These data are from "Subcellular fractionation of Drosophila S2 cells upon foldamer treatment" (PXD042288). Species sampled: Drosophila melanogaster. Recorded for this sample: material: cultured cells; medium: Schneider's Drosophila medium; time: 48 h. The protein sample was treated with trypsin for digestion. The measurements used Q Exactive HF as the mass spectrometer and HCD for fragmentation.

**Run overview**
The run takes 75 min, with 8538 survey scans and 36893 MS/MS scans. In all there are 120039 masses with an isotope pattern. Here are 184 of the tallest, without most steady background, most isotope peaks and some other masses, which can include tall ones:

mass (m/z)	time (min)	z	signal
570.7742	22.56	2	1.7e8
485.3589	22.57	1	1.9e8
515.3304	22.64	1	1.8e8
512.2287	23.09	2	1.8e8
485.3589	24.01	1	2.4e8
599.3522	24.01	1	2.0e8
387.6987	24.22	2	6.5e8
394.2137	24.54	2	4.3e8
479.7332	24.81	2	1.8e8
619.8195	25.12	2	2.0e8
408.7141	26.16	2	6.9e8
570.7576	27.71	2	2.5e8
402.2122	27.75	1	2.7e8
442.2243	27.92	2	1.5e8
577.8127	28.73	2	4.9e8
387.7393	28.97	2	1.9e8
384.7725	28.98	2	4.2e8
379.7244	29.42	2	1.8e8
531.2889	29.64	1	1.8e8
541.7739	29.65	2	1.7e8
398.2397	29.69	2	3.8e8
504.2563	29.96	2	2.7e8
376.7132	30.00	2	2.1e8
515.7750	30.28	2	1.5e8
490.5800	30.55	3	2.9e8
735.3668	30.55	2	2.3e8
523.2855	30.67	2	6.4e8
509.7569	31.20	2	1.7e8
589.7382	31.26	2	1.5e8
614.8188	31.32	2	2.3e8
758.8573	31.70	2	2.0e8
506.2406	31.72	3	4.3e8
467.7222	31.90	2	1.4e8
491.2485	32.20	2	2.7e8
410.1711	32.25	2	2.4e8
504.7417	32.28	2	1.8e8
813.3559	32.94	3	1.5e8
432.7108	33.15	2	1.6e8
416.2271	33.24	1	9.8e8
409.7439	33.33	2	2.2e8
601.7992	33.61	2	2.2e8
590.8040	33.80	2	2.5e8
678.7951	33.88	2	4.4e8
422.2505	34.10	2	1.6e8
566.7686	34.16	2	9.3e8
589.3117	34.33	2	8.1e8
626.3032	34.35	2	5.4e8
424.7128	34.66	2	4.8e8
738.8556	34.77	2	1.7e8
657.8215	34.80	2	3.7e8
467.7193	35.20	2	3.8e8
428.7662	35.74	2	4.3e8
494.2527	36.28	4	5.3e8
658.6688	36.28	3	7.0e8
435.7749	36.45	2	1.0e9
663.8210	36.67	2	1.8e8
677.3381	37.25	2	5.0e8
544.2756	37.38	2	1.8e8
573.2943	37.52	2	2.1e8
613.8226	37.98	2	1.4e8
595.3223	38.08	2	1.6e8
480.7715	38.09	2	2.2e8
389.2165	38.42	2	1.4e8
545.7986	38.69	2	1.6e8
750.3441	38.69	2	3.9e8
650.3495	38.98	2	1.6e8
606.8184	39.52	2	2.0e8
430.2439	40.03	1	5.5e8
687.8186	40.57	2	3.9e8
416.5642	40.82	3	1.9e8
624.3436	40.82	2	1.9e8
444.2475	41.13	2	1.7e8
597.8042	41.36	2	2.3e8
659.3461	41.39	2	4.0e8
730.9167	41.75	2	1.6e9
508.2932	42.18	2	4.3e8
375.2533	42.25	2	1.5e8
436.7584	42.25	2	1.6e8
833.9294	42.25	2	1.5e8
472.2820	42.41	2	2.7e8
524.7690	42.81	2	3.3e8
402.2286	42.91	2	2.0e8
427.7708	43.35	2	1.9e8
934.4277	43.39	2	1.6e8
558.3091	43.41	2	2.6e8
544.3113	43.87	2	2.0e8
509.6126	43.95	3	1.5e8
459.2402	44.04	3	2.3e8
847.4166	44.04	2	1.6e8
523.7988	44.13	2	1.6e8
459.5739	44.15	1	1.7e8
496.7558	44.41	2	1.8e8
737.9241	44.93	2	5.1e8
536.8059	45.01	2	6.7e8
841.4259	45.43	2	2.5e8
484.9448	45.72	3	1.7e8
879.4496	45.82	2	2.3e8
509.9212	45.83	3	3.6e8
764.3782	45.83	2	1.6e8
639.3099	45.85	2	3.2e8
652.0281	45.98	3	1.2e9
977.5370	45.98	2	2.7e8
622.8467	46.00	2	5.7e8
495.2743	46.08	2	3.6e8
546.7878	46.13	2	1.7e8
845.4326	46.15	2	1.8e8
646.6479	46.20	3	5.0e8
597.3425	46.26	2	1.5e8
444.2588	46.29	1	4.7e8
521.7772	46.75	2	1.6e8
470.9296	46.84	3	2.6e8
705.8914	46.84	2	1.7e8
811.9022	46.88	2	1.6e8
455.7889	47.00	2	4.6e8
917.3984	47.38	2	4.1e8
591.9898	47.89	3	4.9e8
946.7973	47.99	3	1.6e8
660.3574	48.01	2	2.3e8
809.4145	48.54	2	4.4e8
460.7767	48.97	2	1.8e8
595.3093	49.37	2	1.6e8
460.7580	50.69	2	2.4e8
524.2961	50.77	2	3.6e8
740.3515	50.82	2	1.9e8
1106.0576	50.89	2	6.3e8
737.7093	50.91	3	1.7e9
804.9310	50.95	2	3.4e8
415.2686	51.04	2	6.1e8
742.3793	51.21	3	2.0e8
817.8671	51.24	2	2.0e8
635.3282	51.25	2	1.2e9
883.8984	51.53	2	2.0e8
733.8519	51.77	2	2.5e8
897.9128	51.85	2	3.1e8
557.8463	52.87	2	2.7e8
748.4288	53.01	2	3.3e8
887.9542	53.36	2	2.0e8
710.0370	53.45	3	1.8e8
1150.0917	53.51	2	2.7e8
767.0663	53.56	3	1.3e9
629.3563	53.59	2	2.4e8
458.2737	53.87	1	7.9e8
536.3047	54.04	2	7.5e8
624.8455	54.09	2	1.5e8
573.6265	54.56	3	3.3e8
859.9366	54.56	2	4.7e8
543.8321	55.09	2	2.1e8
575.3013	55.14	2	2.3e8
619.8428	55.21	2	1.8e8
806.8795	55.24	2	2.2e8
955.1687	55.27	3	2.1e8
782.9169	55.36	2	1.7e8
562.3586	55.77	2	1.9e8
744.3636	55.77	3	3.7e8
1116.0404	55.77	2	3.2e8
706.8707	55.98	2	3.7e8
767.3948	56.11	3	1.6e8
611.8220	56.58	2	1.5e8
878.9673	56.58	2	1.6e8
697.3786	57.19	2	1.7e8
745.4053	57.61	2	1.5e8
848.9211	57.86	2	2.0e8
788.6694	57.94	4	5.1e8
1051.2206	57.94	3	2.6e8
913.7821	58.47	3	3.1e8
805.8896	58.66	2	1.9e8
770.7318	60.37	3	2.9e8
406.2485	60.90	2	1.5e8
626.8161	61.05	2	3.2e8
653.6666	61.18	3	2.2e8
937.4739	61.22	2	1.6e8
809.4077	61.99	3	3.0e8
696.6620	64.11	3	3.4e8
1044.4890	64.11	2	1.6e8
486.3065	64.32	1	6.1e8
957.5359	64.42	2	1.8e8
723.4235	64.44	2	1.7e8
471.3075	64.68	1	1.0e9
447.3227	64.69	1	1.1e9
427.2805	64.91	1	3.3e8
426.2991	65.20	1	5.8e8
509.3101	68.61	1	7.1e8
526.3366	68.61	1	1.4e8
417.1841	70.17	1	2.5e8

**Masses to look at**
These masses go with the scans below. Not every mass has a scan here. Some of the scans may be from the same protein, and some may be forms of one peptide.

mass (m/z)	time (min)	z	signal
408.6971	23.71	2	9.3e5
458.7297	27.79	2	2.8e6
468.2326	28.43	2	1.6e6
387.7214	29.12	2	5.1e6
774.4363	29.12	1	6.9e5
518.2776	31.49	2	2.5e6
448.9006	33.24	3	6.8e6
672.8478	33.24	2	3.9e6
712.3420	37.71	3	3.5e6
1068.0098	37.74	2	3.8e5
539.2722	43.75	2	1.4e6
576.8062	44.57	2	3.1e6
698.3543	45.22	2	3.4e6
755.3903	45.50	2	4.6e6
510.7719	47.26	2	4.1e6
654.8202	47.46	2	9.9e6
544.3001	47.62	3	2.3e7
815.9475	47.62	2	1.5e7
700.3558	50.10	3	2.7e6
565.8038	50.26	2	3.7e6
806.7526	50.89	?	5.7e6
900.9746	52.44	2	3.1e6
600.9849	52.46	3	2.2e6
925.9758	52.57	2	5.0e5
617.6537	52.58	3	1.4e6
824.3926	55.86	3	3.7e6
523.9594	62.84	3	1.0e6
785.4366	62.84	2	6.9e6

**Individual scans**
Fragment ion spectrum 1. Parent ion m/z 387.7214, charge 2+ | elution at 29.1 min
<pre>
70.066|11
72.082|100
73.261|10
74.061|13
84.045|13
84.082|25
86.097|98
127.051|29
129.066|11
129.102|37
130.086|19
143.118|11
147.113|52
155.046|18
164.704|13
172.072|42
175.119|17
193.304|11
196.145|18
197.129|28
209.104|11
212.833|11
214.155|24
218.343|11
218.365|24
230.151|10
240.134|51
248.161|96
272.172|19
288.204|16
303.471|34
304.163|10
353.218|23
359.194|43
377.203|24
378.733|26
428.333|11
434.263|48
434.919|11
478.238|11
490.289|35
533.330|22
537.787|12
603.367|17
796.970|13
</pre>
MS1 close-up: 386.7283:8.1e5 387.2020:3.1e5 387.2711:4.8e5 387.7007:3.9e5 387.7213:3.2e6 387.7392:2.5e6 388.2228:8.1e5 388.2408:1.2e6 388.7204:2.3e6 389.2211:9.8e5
Peaks accounted for: 86.097 = immonium L/I; 248.161 = y2; 147.113 = y1; 359.194 = y3-H2O; 172.072 = b2; 129.102 = y1-H2O; 490.289 = y4; 84.082 = immonium K-NH3; 377.203 = y3; 130.086 = y1-NH3; 155.046 = b2-NH3; 603.367 = y5; 84.045 = immonium E-H2O; 74.061 = immonium T; 230.151 = y2-H2O
Best candidate: GNILETK 0.95

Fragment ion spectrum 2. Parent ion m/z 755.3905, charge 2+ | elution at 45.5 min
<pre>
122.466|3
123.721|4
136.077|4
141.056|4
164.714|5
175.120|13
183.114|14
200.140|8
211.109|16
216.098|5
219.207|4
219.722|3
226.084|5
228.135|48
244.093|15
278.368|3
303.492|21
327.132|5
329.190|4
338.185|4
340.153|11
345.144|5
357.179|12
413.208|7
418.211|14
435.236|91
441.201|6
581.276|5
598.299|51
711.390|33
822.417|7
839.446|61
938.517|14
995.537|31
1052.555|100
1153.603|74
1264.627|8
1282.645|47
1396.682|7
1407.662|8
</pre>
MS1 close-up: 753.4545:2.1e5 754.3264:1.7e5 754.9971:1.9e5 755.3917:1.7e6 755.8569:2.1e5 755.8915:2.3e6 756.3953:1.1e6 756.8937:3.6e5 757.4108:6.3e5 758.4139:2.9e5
Peaks accounted for: 1052.555 = y9; 435.236 = y3; 1153.603 = y10; 839.446 = y6; 598.299 = y4; 228.135 = b2; 1282.645 = y11; 711.390 = y5; 995.537 = y8; 211.109 = b2-NH3; 244.093 = NE internal; 418.211 = y3-NH3; 938.517 = y7; 175.120 = y1; 357.179 = b3; 340.153 = b3-NH3; 1264.627 = y11-H2O; 200.140 = a2; 1396.682 = y12; 822.417 = y6-NH3; 441.201 = b4-NH3; 327.132 = NET-H2O internal; 581.276 = y4-NH3; 216.098 = TGG internal; 345.144 = NET internal; 226.084 = NE-H2O internal; 136.077 = immonium Y; 338.185 = y2
Best candidate: LNETGGVQLYPYR 0.99

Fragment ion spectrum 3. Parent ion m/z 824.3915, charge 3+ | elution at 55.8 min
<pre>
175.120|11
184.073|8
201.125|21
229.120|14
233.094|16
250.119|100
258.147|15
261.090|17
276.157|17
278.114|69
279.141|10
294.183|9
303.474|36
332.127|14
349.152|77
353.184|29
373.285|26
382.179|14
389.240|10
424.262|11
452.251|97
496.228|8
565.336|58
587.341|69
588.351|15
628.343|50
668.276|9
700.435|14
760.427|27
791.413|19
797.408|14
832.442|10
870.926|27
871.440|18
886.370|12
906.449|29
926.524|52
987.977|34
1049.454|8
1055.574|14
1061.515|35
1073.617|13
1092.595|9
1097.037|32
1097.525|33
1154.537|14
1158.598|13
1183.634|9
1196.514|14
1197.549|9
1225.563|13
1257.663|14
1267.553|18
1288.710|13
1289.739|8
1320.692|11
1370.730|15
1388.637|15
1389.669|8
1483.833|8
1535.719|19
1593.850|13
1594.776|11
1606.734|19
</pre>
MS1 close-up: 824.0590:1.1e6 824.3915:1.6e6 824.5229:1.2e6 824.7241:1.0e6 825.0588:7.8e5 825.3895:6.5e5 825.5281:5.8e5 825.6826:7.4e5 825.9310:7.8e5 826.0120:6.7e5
Peaks accounted for: 250.119 = a2; 349.152 = b3; 278.114 = b2; 587.341 = y5; 926.524 = y8; 1061.515 = y18++; 987.977 = y17++; 1097.037 = y19++; 906.449 = y16++; 870.926 = y15++; 261.090 = b2-NH3; 276.157 = y2; 258.147 = y2-H2O; 1055.574 = y9; 382.179 = YAF internal; 700.435 = y6; 797.408 = y14++; 332.127 = b3-NH3; 1320.692 = y11; 389.240 = y3; 1183.634 = y10; 496.228 = b4
Best candidate: NYAFYAFGTDHQEPELPTIEK isolated at M+1 0.99

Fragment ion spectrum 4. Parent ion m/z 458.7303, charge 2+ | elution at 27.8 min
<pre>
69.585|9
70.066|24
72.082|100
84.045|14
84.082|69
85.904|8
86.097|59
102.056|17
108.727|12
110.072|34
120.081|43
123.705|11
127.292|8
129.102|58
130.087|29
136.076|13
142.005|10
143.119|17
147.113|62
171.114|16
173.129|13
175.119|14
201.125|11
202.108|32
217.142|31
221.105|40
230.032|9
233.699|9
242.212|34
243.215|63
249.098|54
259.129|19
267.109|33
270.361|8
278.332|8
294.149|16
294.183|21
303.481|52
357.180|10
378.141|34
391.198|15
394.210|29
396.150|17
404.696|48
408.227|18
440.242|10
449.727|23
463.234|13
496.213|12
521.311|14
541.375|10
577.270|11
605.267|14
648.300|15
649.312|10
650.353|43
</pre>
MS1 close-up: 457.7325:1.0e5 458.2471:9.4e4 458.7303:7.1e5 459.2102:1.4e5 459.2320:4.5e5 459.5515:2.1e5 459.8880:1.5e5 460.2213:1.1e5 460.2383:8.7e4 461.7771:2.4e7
Peaks accounted for: 84.082 = immonium K-NH3; 147.113 = y1; 86.097 = immonium L/I; 129.102 = y1-H2O; 249.098 = b2-H2O; 650.353 = y5; 120.081 = immonium F; 378.141 = b3-H2O; 110.072 = immonium H; 267.109 = b2; 130.087 = y1-NH3; 394.210 = y6++; 449.727 = precursor-H2O++; 294.183 = y2; 408.227 = y3; 396.150 = b3; 102.056 = a1; 391.198 = y3-NH3; 84.045 = immonium E-H2O; 605.267 = b5-H2O; 521.311 = y4; 357.180 = ELN internal
Best candidate: EHELNFK 0.99

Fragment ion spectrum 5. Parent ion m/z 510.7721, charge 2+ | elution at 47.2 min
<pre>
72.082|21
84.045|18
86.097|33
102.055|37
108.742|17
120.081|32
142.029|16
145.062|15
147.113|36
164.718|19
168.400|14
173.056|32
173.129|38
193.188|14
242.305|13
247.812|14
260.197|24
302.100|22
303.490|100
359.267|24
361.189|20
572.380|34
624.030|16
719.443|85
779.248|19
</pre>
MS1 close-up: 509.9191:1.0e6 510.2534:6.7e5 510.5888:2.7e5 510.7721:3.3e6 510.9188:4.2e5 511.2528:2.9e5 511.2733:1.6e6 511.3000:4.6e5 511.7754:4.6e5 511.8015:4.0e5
Peaks accounted for: 719.443 = y6; 102.055 = immonium E; 147.113 = y1; 572.380 = y5; 86.097 = immonium L/I; 120.081 = immonium F; 173.056 = b2; 359.267 = y3; 260.197 = y2; 302.100 = b3; 72.082 = immonium V; 361.189 = FNV internal; 84.045 = immonium E-H2O; 145.062 = a2
Best candidate: DGEFNVVLK 0.99

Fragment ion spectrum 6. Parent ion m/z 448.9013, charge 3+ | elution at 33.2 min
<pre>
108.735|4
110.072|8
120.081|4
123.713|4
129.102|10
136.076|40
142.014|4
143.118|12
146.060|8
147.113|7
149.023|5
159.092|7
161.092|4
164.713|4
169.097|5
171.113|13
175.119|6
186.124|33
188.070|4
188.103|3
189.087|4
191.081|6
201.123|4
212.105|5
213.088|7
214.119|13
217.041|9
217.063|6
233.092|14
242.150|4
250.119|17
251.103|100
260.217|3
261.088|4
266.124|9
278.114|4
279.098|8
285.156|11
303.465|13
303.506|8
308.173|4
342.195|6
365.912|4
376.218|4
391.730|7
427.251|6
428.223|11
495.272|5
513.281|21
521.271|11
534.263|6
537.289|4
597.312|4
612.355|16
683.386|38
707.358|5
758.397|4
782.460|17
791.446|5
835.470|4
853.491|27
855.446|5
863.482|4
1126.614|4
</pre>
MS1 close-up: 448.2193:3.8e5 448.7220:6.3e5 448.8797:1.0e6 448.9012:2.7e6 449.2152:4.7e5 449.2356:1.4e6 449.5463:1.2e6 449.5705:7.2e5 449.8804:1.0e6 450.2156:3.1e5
Peaks accounted for: 251.103 = a2; 136.076 = immonium Y; 683.386 = y6; 186.124 = NV-CO internal; 853.491 = y8; 513.281 = y4; 782.460 = y7; 250.119 = YN-CO internal; 612.355 = y5; 171.113 = VA internal; 214.119 = NV internal; 143.118 = VA-CO internal; 285.156 = NVA internal; 129.102 = y1-H2O; 266.124 = HQ internal; 279.098 = b2; 110.072 = immonium H; 147.113 = y1; 391.730 = y7++; 427.251 = y8++; 342.195 = y6++; 495.272 = y4-H2O; 261.088 = b2-H2O; 242.150 = AVA internal; 278.114 = YN internal; 308.173 = AVH internal; 376.218 = y3; 835.470 = y8-H2O
Best candidate: DYNVAVAVHQTK 0.99

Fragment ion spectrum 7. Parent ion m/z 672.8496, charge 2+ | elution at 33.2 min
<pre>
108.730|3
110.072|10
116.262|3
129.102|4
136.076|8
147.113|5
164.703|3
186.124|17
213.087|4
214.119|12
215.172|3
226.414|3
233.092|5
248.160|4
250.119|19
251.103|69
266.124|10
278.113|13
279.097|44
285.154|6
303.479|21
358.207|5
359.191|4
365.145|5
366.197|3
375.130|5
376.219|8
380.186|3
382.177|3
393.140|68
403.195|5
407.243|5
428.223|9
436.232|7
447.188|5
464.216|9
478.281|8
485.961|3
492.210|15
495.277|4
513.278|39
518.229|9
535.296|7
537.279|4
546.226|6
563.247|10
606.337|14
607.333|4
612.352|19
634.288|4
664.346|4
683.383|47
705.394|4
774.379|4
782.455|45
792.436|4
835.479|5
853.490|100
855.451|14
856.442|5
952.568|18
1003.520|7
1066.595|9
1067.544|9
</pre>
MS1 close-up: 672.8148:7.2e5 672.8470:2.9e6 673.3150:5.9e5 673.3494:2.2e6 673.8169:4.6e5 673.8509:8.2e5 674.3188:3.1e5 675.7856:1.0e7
The same neutral mass as scan 6, at another charge and at about the same time. Recurring here: that scan's b2, y1, y3, y4, y5, y6, y7 and y8.
Peaks accounted for: 853.490 = y8; 251.103 = a2; 393.140 = b3; 683.383 = y6; 782.455 = y7; 279.097 = b2; 513.278 = y4; 250.119 = YN-CO internal; 612.352 = y5; 952.568 = y9; 186.124 = NV-CO internal; 492.210 = b4; 606.337 = y11-H2O++; 278.113 = YN internal; 214.119 = NV internal; 266.124 = HQ internal; 110.072 = immonium H; 563.247 = b5; 1066.595 = y10; 464.216 = a4; 376.219 = y3; 136.076 = immonium Y; 436.232 = AVHQ internal; 546.226 = b5-NH3; 285.154 = NVA internal; 365.145 = a3; 358.207 = y3-H2O; 147.113 = y1; 375.130 = b3-H2O; 407.243 = VAVH internal; 835.479 = y8-H2O; 129.102 = y1-H2O; 248.160 = y2; 359.191 = y3-NH3
Best candidate: DYNVAVAVHQTK 0.99

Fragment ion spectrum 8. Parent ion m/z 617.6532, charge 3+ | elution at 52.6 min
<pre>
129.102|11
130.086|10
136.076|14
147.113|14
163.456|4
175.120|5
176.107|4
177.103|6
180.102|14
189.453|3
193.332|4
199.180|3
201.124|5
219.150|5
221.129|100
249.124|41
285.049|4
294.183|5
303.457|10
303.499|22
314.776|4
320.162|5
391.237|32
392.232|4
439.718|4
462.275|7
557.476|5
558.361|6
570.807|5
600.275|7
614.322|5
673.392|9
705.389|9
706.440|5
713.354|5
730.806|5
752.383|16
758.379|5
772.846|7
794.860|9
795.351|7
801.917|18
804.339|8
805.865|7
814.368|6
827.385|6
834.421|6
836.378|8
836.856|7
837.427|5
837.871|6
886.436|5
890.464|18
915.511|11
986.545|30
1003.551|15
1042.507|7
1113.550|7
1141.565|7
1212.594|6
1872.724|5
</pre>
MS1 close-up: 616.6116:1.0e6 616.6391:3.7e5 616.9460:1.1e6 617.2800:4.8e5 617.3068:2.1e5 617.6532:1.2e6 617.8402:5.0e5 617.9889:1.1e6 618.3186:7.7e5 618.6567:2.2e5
Peaks accounted for: 221.129 = a2; 249.124 = b2; 391.237 = y3; 986.545 = y10-NH3; 890.464 = y9; 801.917 = y15++; 752.383 = y14++; 1003.551 = y10; 147.113 = y1; 129.102 = y1-H2O; 130.086 = y1-NH3; 705.389 = y7; 462.275 = y4; 294.183 = y2; 614.322 = y12++; 570.807 = y11++
Best candidate: TFVFESHLNASGVAPFK 0.99

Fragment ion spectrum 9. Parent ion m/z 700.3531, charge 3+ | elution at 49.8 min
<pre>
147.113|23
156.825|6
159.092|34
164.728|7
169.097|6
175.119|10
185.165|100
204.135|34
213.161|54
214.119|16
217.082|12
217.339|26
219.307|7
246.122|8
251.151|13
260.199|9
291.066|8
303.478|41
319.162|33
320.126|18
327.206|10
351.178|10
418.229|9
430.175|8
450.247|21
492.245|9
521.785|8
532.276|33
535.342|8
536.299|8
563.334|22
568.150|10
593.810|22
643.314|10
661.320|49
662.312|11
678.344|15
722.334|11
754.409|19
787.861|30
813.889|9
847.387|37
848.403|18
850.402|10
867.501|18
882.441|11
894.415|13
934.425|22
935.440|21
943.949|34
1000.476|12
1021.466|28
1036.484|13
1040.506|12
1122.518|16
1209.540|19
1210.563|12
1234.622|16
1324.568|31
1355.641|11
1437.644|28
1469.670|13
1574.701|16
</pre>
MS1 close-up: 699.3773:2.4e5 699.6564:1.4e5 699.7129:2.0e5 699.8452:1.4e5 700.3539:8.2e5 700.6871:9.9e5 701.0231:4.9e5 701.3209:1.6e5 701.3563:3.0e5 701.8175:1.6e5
Peaks accounted for: 185.165 = a2; 213.161 = b2; 661.320 = y6; 847.387 = y7; 159.092 = immonium W; 204.135 = y2; 943.949 = y17++; 319.162 = y3; 532.276 = y5; 1324.568 = y12; 787.861 = y14++; 1437.644 = y13; 1021.466 = y9; 147.113 = y1; 934.425 = y8; 935.440 = y17-NH3++; 450.247 = VNVH internal; 1209.540 = y11; 214.119 = VN internal; 1122.518 = y10; 1574.701 = y14; 1234.622 = b12-H2O; 894.415 = y16++; 251.151 = HL internal; 1000.476 = y18++; 882.441 = b16-NH3++; 351.178 = NVH internal; 643.314 = y6-H2O; 327.206 = LVN internal; 418.229 = y4; 430.175 = WEN internal
Best candidate: VLVNVHLDSTSSWENVDGK 0.99

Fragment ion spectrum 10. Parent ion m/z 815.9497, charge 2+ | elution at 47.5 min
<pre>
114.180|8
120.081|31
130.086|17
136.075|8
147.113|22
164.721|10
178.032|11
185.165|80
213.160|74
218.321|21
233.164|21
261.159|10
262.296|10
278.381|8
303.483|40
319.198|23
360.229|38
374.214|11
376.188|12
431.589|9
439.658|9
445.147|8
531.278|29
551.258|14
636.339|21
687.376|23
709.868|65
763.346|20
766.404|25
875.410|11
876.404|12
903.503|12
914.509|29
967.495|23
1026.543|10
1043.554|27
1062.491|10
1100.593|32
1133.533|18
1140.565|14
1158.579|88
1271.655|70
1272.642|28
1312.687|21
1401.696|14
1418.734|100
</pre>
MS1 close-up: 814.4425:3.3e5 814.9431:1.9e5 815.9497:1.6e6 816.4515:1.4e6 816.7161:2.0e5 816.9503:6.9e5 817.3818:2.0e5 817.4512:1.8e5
Peaks accounted for: 1418.734 = y12; 1158.579 = y10; 185.165 = a2; 213.160 = b2; 1271.655 = y11; 709.868 = y12++; 360.229 = b3; 120.081 = immonium F; 531.278 = y5; 914.509 = y8; 1043.554 = y9; 766.404 = y13++; 687.376 = y6; 319.198 = y3; 147.113 = y1; 636.339 = y11++; 233.164 = IF-CO internal; 1312.687 = b11; 130.086 = y1-NH3; 1140.565 = y10-H2O; 1401.696 = y12-NH3; 376.188 = FLD internal; 261.159 = IF internal
Best candidate: VIFLDENLRPDTAK 0.90

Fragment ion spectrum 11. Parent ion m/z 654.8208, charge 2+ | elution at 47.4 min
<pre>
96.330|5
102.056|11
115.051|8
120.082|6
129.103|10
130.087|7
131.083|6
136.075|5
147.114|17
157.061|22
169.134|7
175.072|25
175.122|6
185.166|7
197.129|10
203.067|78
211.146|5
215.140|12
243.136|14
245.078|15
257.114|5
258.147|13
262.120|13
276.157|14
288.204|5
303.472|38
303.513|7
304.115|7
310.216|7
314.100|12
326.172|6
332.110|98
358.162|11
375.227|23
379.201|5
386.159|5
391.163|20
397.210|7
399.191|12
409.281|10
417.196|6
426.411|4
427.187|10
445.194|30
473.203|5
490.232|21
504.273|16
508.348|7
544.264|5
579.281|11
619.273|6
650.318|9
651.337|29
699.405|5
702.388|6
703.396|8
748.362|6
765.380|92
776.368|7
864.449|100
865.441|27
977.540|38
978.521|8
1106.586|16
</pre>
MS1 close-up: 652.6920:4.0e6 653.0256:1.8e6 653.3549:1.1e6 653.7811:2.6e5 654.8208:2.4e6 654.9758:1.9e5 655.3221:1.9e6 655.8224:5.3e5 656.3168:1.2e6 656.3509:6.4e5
Peaks accounted for: 864.449 = y7; 332.110 = b3; 765.380 = y6; 203.067 = b2; 977.540 = y8; 445.194 = b4; 651.337 = y5; 175.072 = a2; 375.227 = y3; 490.232 = VNFE internal; 391.163 = NFE internal; 147.114 = y1; 1106.586 = y9; 504.273 = y4; 245.078 = DE internal; 276.157 = y2; 243.136 = EL internal; 258.147 = y2-H2O; 262.120 = NF internal; 314.100 = b3-H2O; 215.140 = EL-CO internal; 358.162 = DEL internal; 102.056 = immonium E; 129.103 = y1-H2O; 427.187 = b4-H2O; 130.087 = y1-NH3; 304.115 = a3; 326.172 = y5++; 748.362 = y6-NH3; 120.082 = immonium F; 544.264 = b5
Best candidate: SDELVNFEVEK 0.99

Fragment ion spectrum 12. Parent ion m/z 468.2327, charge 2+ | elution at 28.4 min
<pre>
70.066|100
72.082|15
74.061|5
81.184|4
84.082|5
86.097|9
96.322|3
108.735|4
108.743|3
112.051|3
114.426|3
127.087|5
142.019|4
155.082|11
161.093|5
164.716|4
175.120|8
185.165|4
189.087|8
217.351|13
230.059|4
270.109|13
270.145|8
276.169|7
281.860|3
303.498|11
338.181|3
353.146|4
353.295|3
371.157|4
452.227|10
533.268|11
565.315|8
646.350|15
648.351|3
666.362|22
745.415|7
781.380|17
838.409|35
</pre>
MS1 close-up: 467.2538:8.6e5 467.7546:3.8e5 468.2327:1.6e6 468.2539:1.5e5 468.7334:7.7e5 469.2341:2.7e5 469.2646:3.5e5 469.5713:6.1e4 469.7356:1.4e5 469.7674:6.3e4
Peaks accounted for: 70.066 = immonium P; 838.409 = y7; 666.362 = y5; 781.380 = y6; 270.109 = b3; 155.082 = b2; 452.227 = y3; 86.097 = immonium L/I; 565.315 = y4; 175.120 = y1; 74.061 = immonium T; 127.087 = a2; 353.146 = b4-H2O; 371.157 = b4; 338.181 = y2; 648.351 = y5-H2O
Best candidate: PGDTINYR 0.99

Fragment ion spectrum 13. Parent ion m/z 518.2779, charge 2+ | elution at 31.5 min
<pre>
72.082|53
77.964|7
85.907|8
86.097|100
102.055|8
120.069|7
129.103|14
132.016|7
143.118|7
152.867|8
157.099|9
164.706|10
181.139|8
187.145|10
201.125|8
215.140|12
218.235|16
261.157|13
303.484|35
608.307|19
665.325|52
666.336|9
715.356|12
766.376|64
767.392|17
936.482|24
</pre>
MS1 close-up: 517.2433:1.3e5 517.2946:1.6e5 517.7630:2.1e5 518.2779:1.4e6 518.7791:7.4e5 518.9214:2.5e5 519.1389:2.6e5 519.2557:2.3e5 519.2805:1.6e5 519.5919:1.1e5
Peaks accounted for: 86.097 = immonium L/I; 766.376 = y7; 72.082 = immonium V; 665.325 = y6; 936.482 = y9; 608.307 = y5; 129.103 = a2; 261.157 = y2; 215.140 = IT internal; 187.145 = IT-CO internal; 157.099 = b2
Best candidate: VGITGPSYNK 0.99

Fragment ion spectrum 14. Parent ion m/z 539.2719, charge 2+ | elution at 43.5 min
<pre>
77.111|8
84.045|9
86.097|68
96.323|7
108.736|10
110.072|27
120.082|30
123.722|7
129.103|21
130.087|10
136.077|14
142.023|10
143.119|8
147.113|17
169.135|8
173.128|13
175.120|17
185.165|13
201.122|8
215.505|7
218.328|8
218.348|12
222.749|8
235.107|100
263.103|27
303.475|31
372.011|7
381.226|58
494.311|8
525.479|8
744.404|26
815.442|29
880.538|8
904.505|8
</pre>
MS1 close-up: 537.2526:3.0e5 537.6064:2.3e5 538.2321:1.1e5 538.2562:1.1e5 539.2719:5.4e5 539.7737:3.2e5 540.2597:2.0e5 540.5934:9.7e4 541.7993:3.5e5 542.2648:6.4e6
Peaks accounted for: 235.107 = a2; 86.097 = immonium L/I; 381.226 = y3; 120.082 = immonium F; 815.442 = y7; 110.072 = immonium H; 263.103 = b2; 744.404 = y6; 129.103 = y1-H2O; 147.113 = y1; 136.077 = immonium Y; 130.087 = y1-NH3; 494.311 = y4
Best candidate: DFASYLPHK 0.99

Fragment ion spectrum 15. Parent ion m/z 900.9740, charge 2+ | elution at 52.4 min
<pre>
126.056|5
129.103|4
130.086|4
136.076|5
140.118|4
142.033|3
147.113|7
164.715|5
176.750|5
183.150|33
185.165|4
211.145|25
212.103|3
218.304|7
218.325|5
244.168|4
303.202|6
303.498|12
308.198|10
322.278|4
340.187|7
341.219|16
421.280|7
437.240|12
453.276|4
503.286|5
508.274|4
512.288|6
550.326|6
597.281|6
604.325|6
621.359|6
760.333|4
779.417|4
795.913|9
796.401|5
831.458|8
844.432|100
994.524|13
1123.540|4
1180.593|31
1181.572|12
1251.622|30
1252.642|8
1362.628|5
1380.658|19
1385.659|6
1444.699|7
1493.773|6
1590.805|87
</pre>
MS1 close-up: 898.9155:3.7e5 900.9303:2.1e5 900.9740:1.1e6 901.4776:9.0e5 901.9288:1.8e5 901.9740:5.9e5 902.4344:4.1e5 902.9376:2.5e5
Peaks accounted for: 844.432 = y16++; 1590.805 = y15; 183.150 = a2; 1180.593 = y11; 1251.622 = y12; 211.145 = b2; 1380.658 = y13; 994.524 = y9; 437.240 = PPLE internal; 308.198 = b3; 795.913 = y15++; 831.458 = y8; 340.187 = PLE internal; 147.113 = y1; 421.280 = b4; 621.359 = b6; 604.325 = y6; 1493.773 = y14; 550.326 = b5; 303.202 = y3; 503.286 = y5; 136.076 = immonium Y; 129.103 = y1-H2O; 508.274 = PPLEA internal; 130.086 = y1-NH3
Best candidate: LPPLEAGEYNLTAEGVK 0.99

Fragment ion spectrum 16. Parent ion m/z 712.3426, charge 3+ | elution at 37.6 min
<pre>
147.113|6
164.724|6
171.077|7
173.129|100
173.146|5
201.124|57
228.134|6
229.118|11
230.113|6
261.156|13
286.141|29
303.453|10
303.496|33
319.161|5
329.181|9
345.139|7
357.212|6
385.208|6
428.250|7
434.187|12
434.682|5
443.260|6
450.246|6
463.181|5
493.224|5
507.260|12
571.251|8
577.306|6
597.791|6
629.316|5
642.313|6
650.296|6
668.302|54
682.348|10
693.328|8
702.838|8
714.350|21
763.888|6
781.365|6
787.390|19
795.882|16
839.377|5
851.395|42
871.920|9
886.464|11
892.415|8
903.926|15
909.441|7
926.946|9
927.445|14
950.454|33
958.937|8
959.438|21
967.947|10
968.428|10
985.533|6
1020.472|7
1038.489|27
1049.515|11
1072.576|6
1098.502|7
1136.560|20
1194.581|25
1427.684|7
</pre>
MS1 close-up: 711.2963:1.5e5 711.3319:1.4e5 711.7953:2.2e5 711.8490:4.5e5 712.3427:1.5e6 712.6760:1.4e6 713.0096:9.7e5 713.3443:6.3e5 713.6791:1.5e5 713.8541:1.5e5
Peaks accounted for: 173.129 = a2; 201.124 = b2; 851.395 = y9; 950.454 = y10; 714.350 = y15++; 959.438 = y19-NH3++; 1136.560 = y12; 787.390 = y9-CH4SO; 795.882 = y16++; 903.926 = y18++; 261.156 = y3; 507.260 = y5; 1049.515 = y11; 886.464 = y10-CH4SO; 967.947 = y19++; 682.348 = y15-CH4SO++; 329.181 = b3; 871.920 = y18-CH4SO++; 693.328 = y7; 958.937 = y19-H2O++; 345.139 = QTD internal; 1427.684 = y15; 985.533 = y11-CH4SO; 763.888 = y16-CH4SO++; 230.113 = QT internal; 147.113 = y1; 228.134 = VQ internal; 577.306 = PGHSVV internal; 357.212 = VVGT internal; 443.260 = y5-CH4SO
Best candidate: TVQTDYPGHSVVGTADM(ox)VGGK 0.99

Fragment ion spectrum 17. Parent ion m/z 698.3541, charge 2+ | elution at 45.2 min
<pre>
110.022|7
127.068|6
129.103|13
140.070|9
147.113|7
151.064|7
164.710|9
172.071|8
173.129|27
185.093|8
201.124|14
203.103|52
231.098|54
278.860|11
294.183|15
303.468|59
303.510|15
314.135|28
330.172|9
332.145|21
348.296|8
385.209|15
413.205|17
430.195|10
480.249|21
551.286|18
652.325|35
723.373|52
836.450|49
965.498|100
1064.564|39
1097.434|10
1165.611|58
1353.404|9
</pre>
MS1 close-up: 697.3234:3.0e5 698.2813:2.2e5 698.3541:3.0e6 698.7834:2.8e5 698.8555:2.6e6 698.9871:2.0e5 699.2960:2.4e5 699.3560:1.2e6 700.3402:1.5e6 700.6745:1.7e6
Peaks accounted for: 965.498 = y9; 1165.611 = y11; 231.098 = b2; 723.373 = y7; 203.103 = a2; 836.450 = y8; 1064.564 = y10; 652.325 = y6; 314.135 = b3-H2O; 173.129 = TV-CO internal; 332.145 = b3; 480.249 = y4; 551.286 = y5; 413.205 = b4-H2O; 294.183 = y2; 201.124 = TV internal; 129.103 = y1-H2O; 147.113 = y1
Best candidate: TETVELATAGEFK 0.99

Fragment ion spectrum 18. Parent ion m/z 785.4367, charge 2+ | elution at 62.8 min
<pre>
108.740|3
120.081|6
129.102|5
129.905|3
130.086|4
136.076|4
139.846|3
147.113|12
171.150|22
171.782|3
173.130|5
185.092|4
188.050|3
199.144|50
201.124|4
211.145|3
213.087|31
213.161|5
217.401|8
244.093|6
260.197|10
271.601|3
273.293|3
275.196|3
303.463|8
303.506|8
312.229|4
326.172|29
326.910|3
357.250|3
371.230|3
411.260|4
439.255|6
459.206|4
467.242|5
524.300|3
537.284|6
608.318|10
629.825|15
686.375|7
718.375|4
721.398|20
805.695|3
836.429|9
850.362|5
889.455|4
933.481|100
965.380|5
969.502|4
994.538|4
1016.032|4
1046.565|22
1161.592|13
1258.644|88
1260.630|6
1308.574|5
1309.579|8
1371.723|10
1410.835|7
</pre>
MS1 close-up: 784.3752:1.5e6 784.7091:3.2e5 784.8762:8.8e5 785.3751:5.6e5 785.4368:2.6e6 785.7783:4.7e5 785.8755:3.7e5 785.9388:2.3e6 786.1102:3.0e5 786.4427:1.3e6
Peaks accounted for: 933.481 = y8; 1258.644 = y11; 199.144 = b2; 213.087 = PD internal; 326.172 = LPD internal; 171.150 = a2; 1046.565 = y9; 721.398 = y6; 629.825 = y11++; 1161.592 = y10; 1371.723 = y12; 608.318 = y5; 836.429 = y7; 686.375 = y12++; 120.081 = immonium F; 537.284 = y4; 439.255 = LPDL internal; 213.161 = VL internal; 467.242 = y8++; 185.092 = PD-CO internal; 312.229 = b3; 211.145 = LP internal
Best candidate: VVLPDLPDIANFTR 0.99

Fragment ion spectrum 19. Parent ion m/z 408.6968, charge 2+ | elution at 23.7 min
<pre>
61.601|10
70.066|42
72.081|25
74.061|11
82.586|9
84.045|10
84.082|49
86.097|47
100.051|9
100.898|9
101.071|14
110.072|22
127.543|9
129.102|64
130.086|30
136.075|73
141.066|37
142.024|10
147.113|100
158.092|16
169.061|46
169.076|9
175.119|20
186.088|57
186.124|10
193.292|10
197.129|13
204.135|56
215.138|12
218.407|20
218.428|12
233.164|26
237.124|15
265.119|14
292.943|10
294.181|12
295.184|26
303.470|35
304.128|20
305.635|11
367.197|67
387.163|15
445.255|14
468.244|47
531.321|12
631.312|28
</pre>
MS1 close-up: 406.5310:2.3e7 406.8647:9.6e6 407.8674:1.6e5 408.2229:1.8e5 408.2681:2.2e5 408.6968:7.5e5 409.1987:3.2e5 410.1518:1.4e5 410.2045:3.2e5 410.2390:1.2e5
Peaks accounted for: 147.113 = y1; 136.075 = immonium Y; 367.197 = y3; 129.102 = y1-H2O; 186.088 = b2; 204.135 = y2; 84.082 = immonium K-NH3; 468.244 = y4; 169.061 = b2-NH3; 130.086 = y1-NH3; 631.312 = y5; 158.092 = a2; 237.124 = YT-CO internal; 265.119 = YT internal; 74.061 = immonium T; 186.124 = y2-H2O
Best candidate: ANYTYGK 0.99

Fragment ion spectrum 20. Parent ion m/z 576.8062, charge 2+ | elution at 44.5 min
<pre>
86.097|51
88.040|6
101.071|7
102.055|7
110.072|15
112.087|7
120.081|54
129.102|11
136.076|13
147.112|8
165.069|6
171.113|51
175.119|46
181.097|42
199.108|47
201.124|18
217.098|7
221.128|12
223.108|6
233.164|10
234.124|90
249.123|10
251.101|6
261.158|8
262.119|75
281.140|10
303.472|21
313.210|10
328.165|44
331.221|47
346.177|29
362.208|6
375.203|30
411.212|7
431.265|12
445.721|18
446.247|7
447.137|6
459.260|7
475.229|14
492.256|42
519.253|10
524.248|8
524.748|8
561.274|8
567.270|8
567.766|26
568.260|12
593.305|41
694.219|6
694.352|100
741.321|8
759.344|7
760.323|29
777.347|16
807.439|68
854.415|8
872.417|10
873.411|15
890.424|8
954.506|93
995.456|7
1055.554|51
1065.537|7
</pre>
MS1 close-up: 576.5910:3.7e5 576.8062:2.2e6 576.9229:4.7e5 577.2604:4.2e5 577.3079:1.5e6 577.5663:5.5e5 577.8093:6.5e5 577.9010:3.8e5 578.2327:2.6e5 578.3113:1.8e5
Peaks accounted for: 694.352 = y6; 954.506 = y8; 807.439 = y7; 120.081 = immonium F; 86.097 = immonium L/I; 1055.554 = y9; 171.113 = a2; 199.108 = b2; 175.119 = y1; 328.165 = b3-H2O; 181.097 = b2-H2O; 492.256 = y4; 593.305 = y5; 346.177 = b3; 475.229 = y4-NH3; 136.076 = immonium Y; 431.265 = a4; 221.128 = TF-CO internal; 233.164 = FL-CO internal; 249.123 = TF internal; 261.158 = FL internal; 112.087 = immonium R-NH3; 459.260 = b4; 362.208 = TFL internal
Best candidate: PTFLTTPYGR 0.99

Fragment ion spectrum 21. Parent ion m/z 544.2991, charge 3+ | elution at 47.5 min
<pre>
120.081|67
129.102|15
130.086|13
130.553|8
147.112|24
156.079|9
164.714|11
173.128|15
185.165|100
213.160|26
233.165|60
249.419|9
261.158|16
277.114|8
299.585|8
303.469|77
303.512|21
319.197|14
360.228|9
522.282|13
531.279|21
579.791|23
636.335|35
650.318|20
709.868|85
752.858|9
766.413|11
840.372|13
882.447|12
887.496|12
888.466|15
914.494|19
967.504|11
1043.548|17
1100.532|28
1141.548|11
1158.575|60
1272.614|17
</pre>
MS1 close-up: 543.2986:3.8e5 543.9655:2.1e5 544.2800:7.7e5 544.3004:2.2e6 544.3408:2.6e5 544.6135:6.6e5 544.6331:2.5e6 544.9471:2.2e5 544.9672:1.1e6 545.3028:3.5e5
Same neutral mass as scan 10, at another charge and at about the same time. The peaks in common include that scan's y3, y5, y8, y9, y10, y11++, y12++ and y13++.
Peaks accounted for: 185.165 = a2; 709.868 = y12++; 120.081 = immonium F; 1158.575 = y10; 233.165 = IF-CO internal; 636.335 = y11++; 213.160 = b2; 147.112 = y1; 579.791 = y10++; 531.279 = y5; 914.494 = y8; 1043.548 = y9; 261.158 = IF internal; 129.102 = y1-H2O; 319.197 = y3; 522.282 = y9++; 130.086 = y1-NH3; 1141.548 = y10-NH3; 766.413 = y13++; 360.228 = b3
Best candidate: VIFLDENLRPDTAK 0.99

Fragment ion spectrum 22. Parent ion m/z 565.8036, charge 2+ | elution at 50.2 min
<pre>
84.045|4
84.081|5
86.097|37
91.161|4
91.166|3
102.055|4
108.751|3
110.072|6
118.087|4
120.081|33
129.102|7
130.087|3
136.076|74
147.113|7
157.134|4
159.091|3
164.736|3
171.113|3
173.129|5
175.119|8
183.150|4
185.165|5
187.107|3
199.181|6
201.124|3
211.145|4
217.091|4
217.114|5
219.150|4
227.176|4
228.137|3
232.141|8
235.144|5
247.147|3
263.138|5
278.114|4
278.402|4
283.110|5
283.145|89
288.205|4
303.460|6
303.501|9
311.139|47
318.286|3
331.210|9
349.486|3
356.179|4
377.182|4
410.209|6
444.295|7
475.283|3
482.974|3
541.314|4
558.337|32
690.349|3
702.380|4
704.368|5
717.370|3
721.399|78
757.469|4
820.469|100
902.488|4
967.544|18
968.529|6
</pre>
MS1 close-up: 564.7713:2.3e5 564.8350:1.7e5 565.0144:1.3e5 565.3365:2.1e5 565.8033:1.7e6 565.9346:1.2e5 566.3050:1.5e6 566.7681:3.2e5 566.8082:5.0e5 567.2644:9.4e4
Peaks accounted for: 820.469 = y7; 283.145 = a2; 721.399 = y6; 136.076 = immonium Y; 311.139 = b2; 86.097 = immonium L/I; 120.081 = immonium F; 558.337 = y5; 967.544 = y8; 331.210 = y3; 175.119 = y1; 232.141 = y2; 444.295 = y4; 410.209 = b3; 235.144 = VY-CO internal; 704.368 = y6-NH3; 263.138 = VY internal; 219.150 = FV-CO internal; 377.182 = VYN internal; 278.114 = YN internal; 541.314 = y5-NH3; 228.137 = NI internal; 247.147 = FV internal
Best candidate: YFVYNIVGR 0.99

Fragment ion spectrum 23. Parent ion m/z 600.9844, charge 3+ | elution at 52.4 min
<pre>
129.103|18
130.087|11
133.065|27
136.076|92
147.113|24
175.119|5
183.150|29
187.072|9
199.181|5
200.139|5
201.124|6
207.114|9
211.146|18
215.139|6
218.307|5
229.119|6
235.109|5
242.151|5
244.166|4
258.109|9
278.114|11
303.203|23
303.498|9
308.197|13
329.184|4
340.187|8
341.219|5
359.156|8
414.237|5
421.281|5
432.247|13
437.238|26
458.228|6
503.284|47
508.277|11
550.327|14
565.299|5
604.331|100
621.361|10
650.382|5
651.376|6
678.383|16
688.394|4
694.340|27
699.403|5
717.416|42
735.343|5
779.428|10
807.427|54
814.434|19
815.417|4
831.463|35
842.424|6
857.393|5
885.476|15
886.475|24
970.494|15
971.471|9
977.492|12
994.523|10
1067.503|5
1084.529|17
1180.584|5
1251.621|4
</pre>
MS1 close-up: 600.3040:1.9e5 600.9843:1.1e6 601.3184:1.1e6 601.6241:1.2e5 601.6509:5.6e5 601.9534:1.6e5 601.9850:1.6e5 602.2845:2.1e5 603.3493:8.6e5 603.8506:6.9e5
Same neutral mass as scan 15, at another charge and at about the same time. Recurring here: that scan's y1, y3, y5, y6, y8, y9, y11 and y12.
Peaks accounted for: 604.331 = y6; 136.076 = immonium Y; 807.427 = b8; 503.284 = y5; 717.416 = y7; 831.463 = y8; 183.150 = a2; 437.238 = PPLE internal; 147.113 = y1; 303.203 = y3; 814.434 = y8-NH3; 129.103 = y1-H2O; 211.146 = b2; 1084.529 = b10; 678.383 = b7; 970.494 = b9; 550.327 = b5; 432.247 = y4; 308.197 = b3; 977.492 = y9-NH3; 508.277 = PPLEA internal; 130.087 = y1-NH3; 278.114 = YN internal; 621.361 = b6; 779.428 = a8; 994.523 = y9; 187.072 = GE internal; 258.109 = EAG internal; 340.187 = PLE internal; 359.156 = TAEG internal; 215.139 = LT internal; 1180.584 = y11; 565.299 = PPLEAG internal; 1067.503 = b10-NH3; 414.237 = y4-H2O; 421.281 = b4; 699.403 = y7-H2O; 1251.621 = y12; 329.184 = NLT internal
Best candidate: LPPLEAGEYNLTAEGVK 0.95

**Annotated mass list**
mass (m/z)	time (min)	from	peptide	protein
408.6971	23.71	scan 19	ANYTYGK	Tep4
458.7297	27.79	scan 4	EHELNFK	Tep4
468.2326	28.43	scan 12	PGDTINYR	Tep4
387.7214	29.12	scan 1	GNILETK	Tep4
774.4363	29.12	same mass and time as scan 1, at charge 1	GNILETK	Tep4
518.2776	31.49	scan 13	VGITGPSYNK	Tep4
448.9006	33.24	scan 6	DYNVAVAVHQTK	Tep4
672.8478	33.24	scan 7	DYNVAVAVHQTK	Tep4
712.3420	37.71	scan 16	TVQTDYPGHSVVGTADM(ox)VGGK	Tep4
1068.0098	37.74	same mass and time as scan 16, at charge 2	TVQTDYPGHSVVGTADM(ox)VGGK	Tep4
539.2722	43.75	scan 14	DFASYLPHK	Tep4
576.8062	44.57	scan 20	PTFLTTPYGR	Tep4
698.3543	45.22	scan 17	TETVELATAGEFK	Tep4
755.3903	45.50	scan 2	LNETGGVQLYPYR	Tep4
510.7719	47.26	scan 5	DGEFNVVLK	Tep4
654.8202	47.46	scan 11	SDELVNFEVEK	Tep4
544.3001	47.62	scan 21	VIFLDENLRPDTAK	Tep4
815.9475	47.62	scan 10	VIFLDENLRPDTAK	Tep4
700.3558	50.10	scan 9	VLVNVHLDSTSSWENVDGK	Tep4
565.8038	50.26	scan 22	YFVYNIVGR	Tep4
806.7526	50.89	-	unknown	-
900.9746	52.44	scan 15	LPPLEAGEYNLTAEGVK	Tep4
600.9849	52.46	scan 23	LPPLEAGEYNLTAEGVK	Tep4
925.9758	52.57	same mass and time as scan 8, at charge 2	TFVFESHLNASGVAPFK	Tep4
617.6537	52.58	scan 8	TFVFESHLNASGVAPFK	Tep4
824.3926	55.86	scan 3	NYAFYAFGTDHQEPELPTIEK isolated at M+1	Tep4
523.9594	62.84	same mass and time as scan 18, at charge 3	VVLPDLPDIANFTR	Tep4
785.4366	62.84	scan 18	VVLPDLPDIANFTR	Tep4

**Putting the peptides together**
- Scans 1, 2, 3, 4, 5, 6, 7, 8, 9, 10, 11, 12, 13, 14, 15, 16, 17, 18, 19, 20, 21, 22 and 23: 20 peptides of TEP1-F (Tep4, M9PDR0). These scans cover residues 43-54, 61-83, 89-105, 135-156, 232-242, 262-277, 283-322, 331-339, 360-372, 391-397, 424-444, 446-476, 546-561 and 578-587 of its 1498 residues.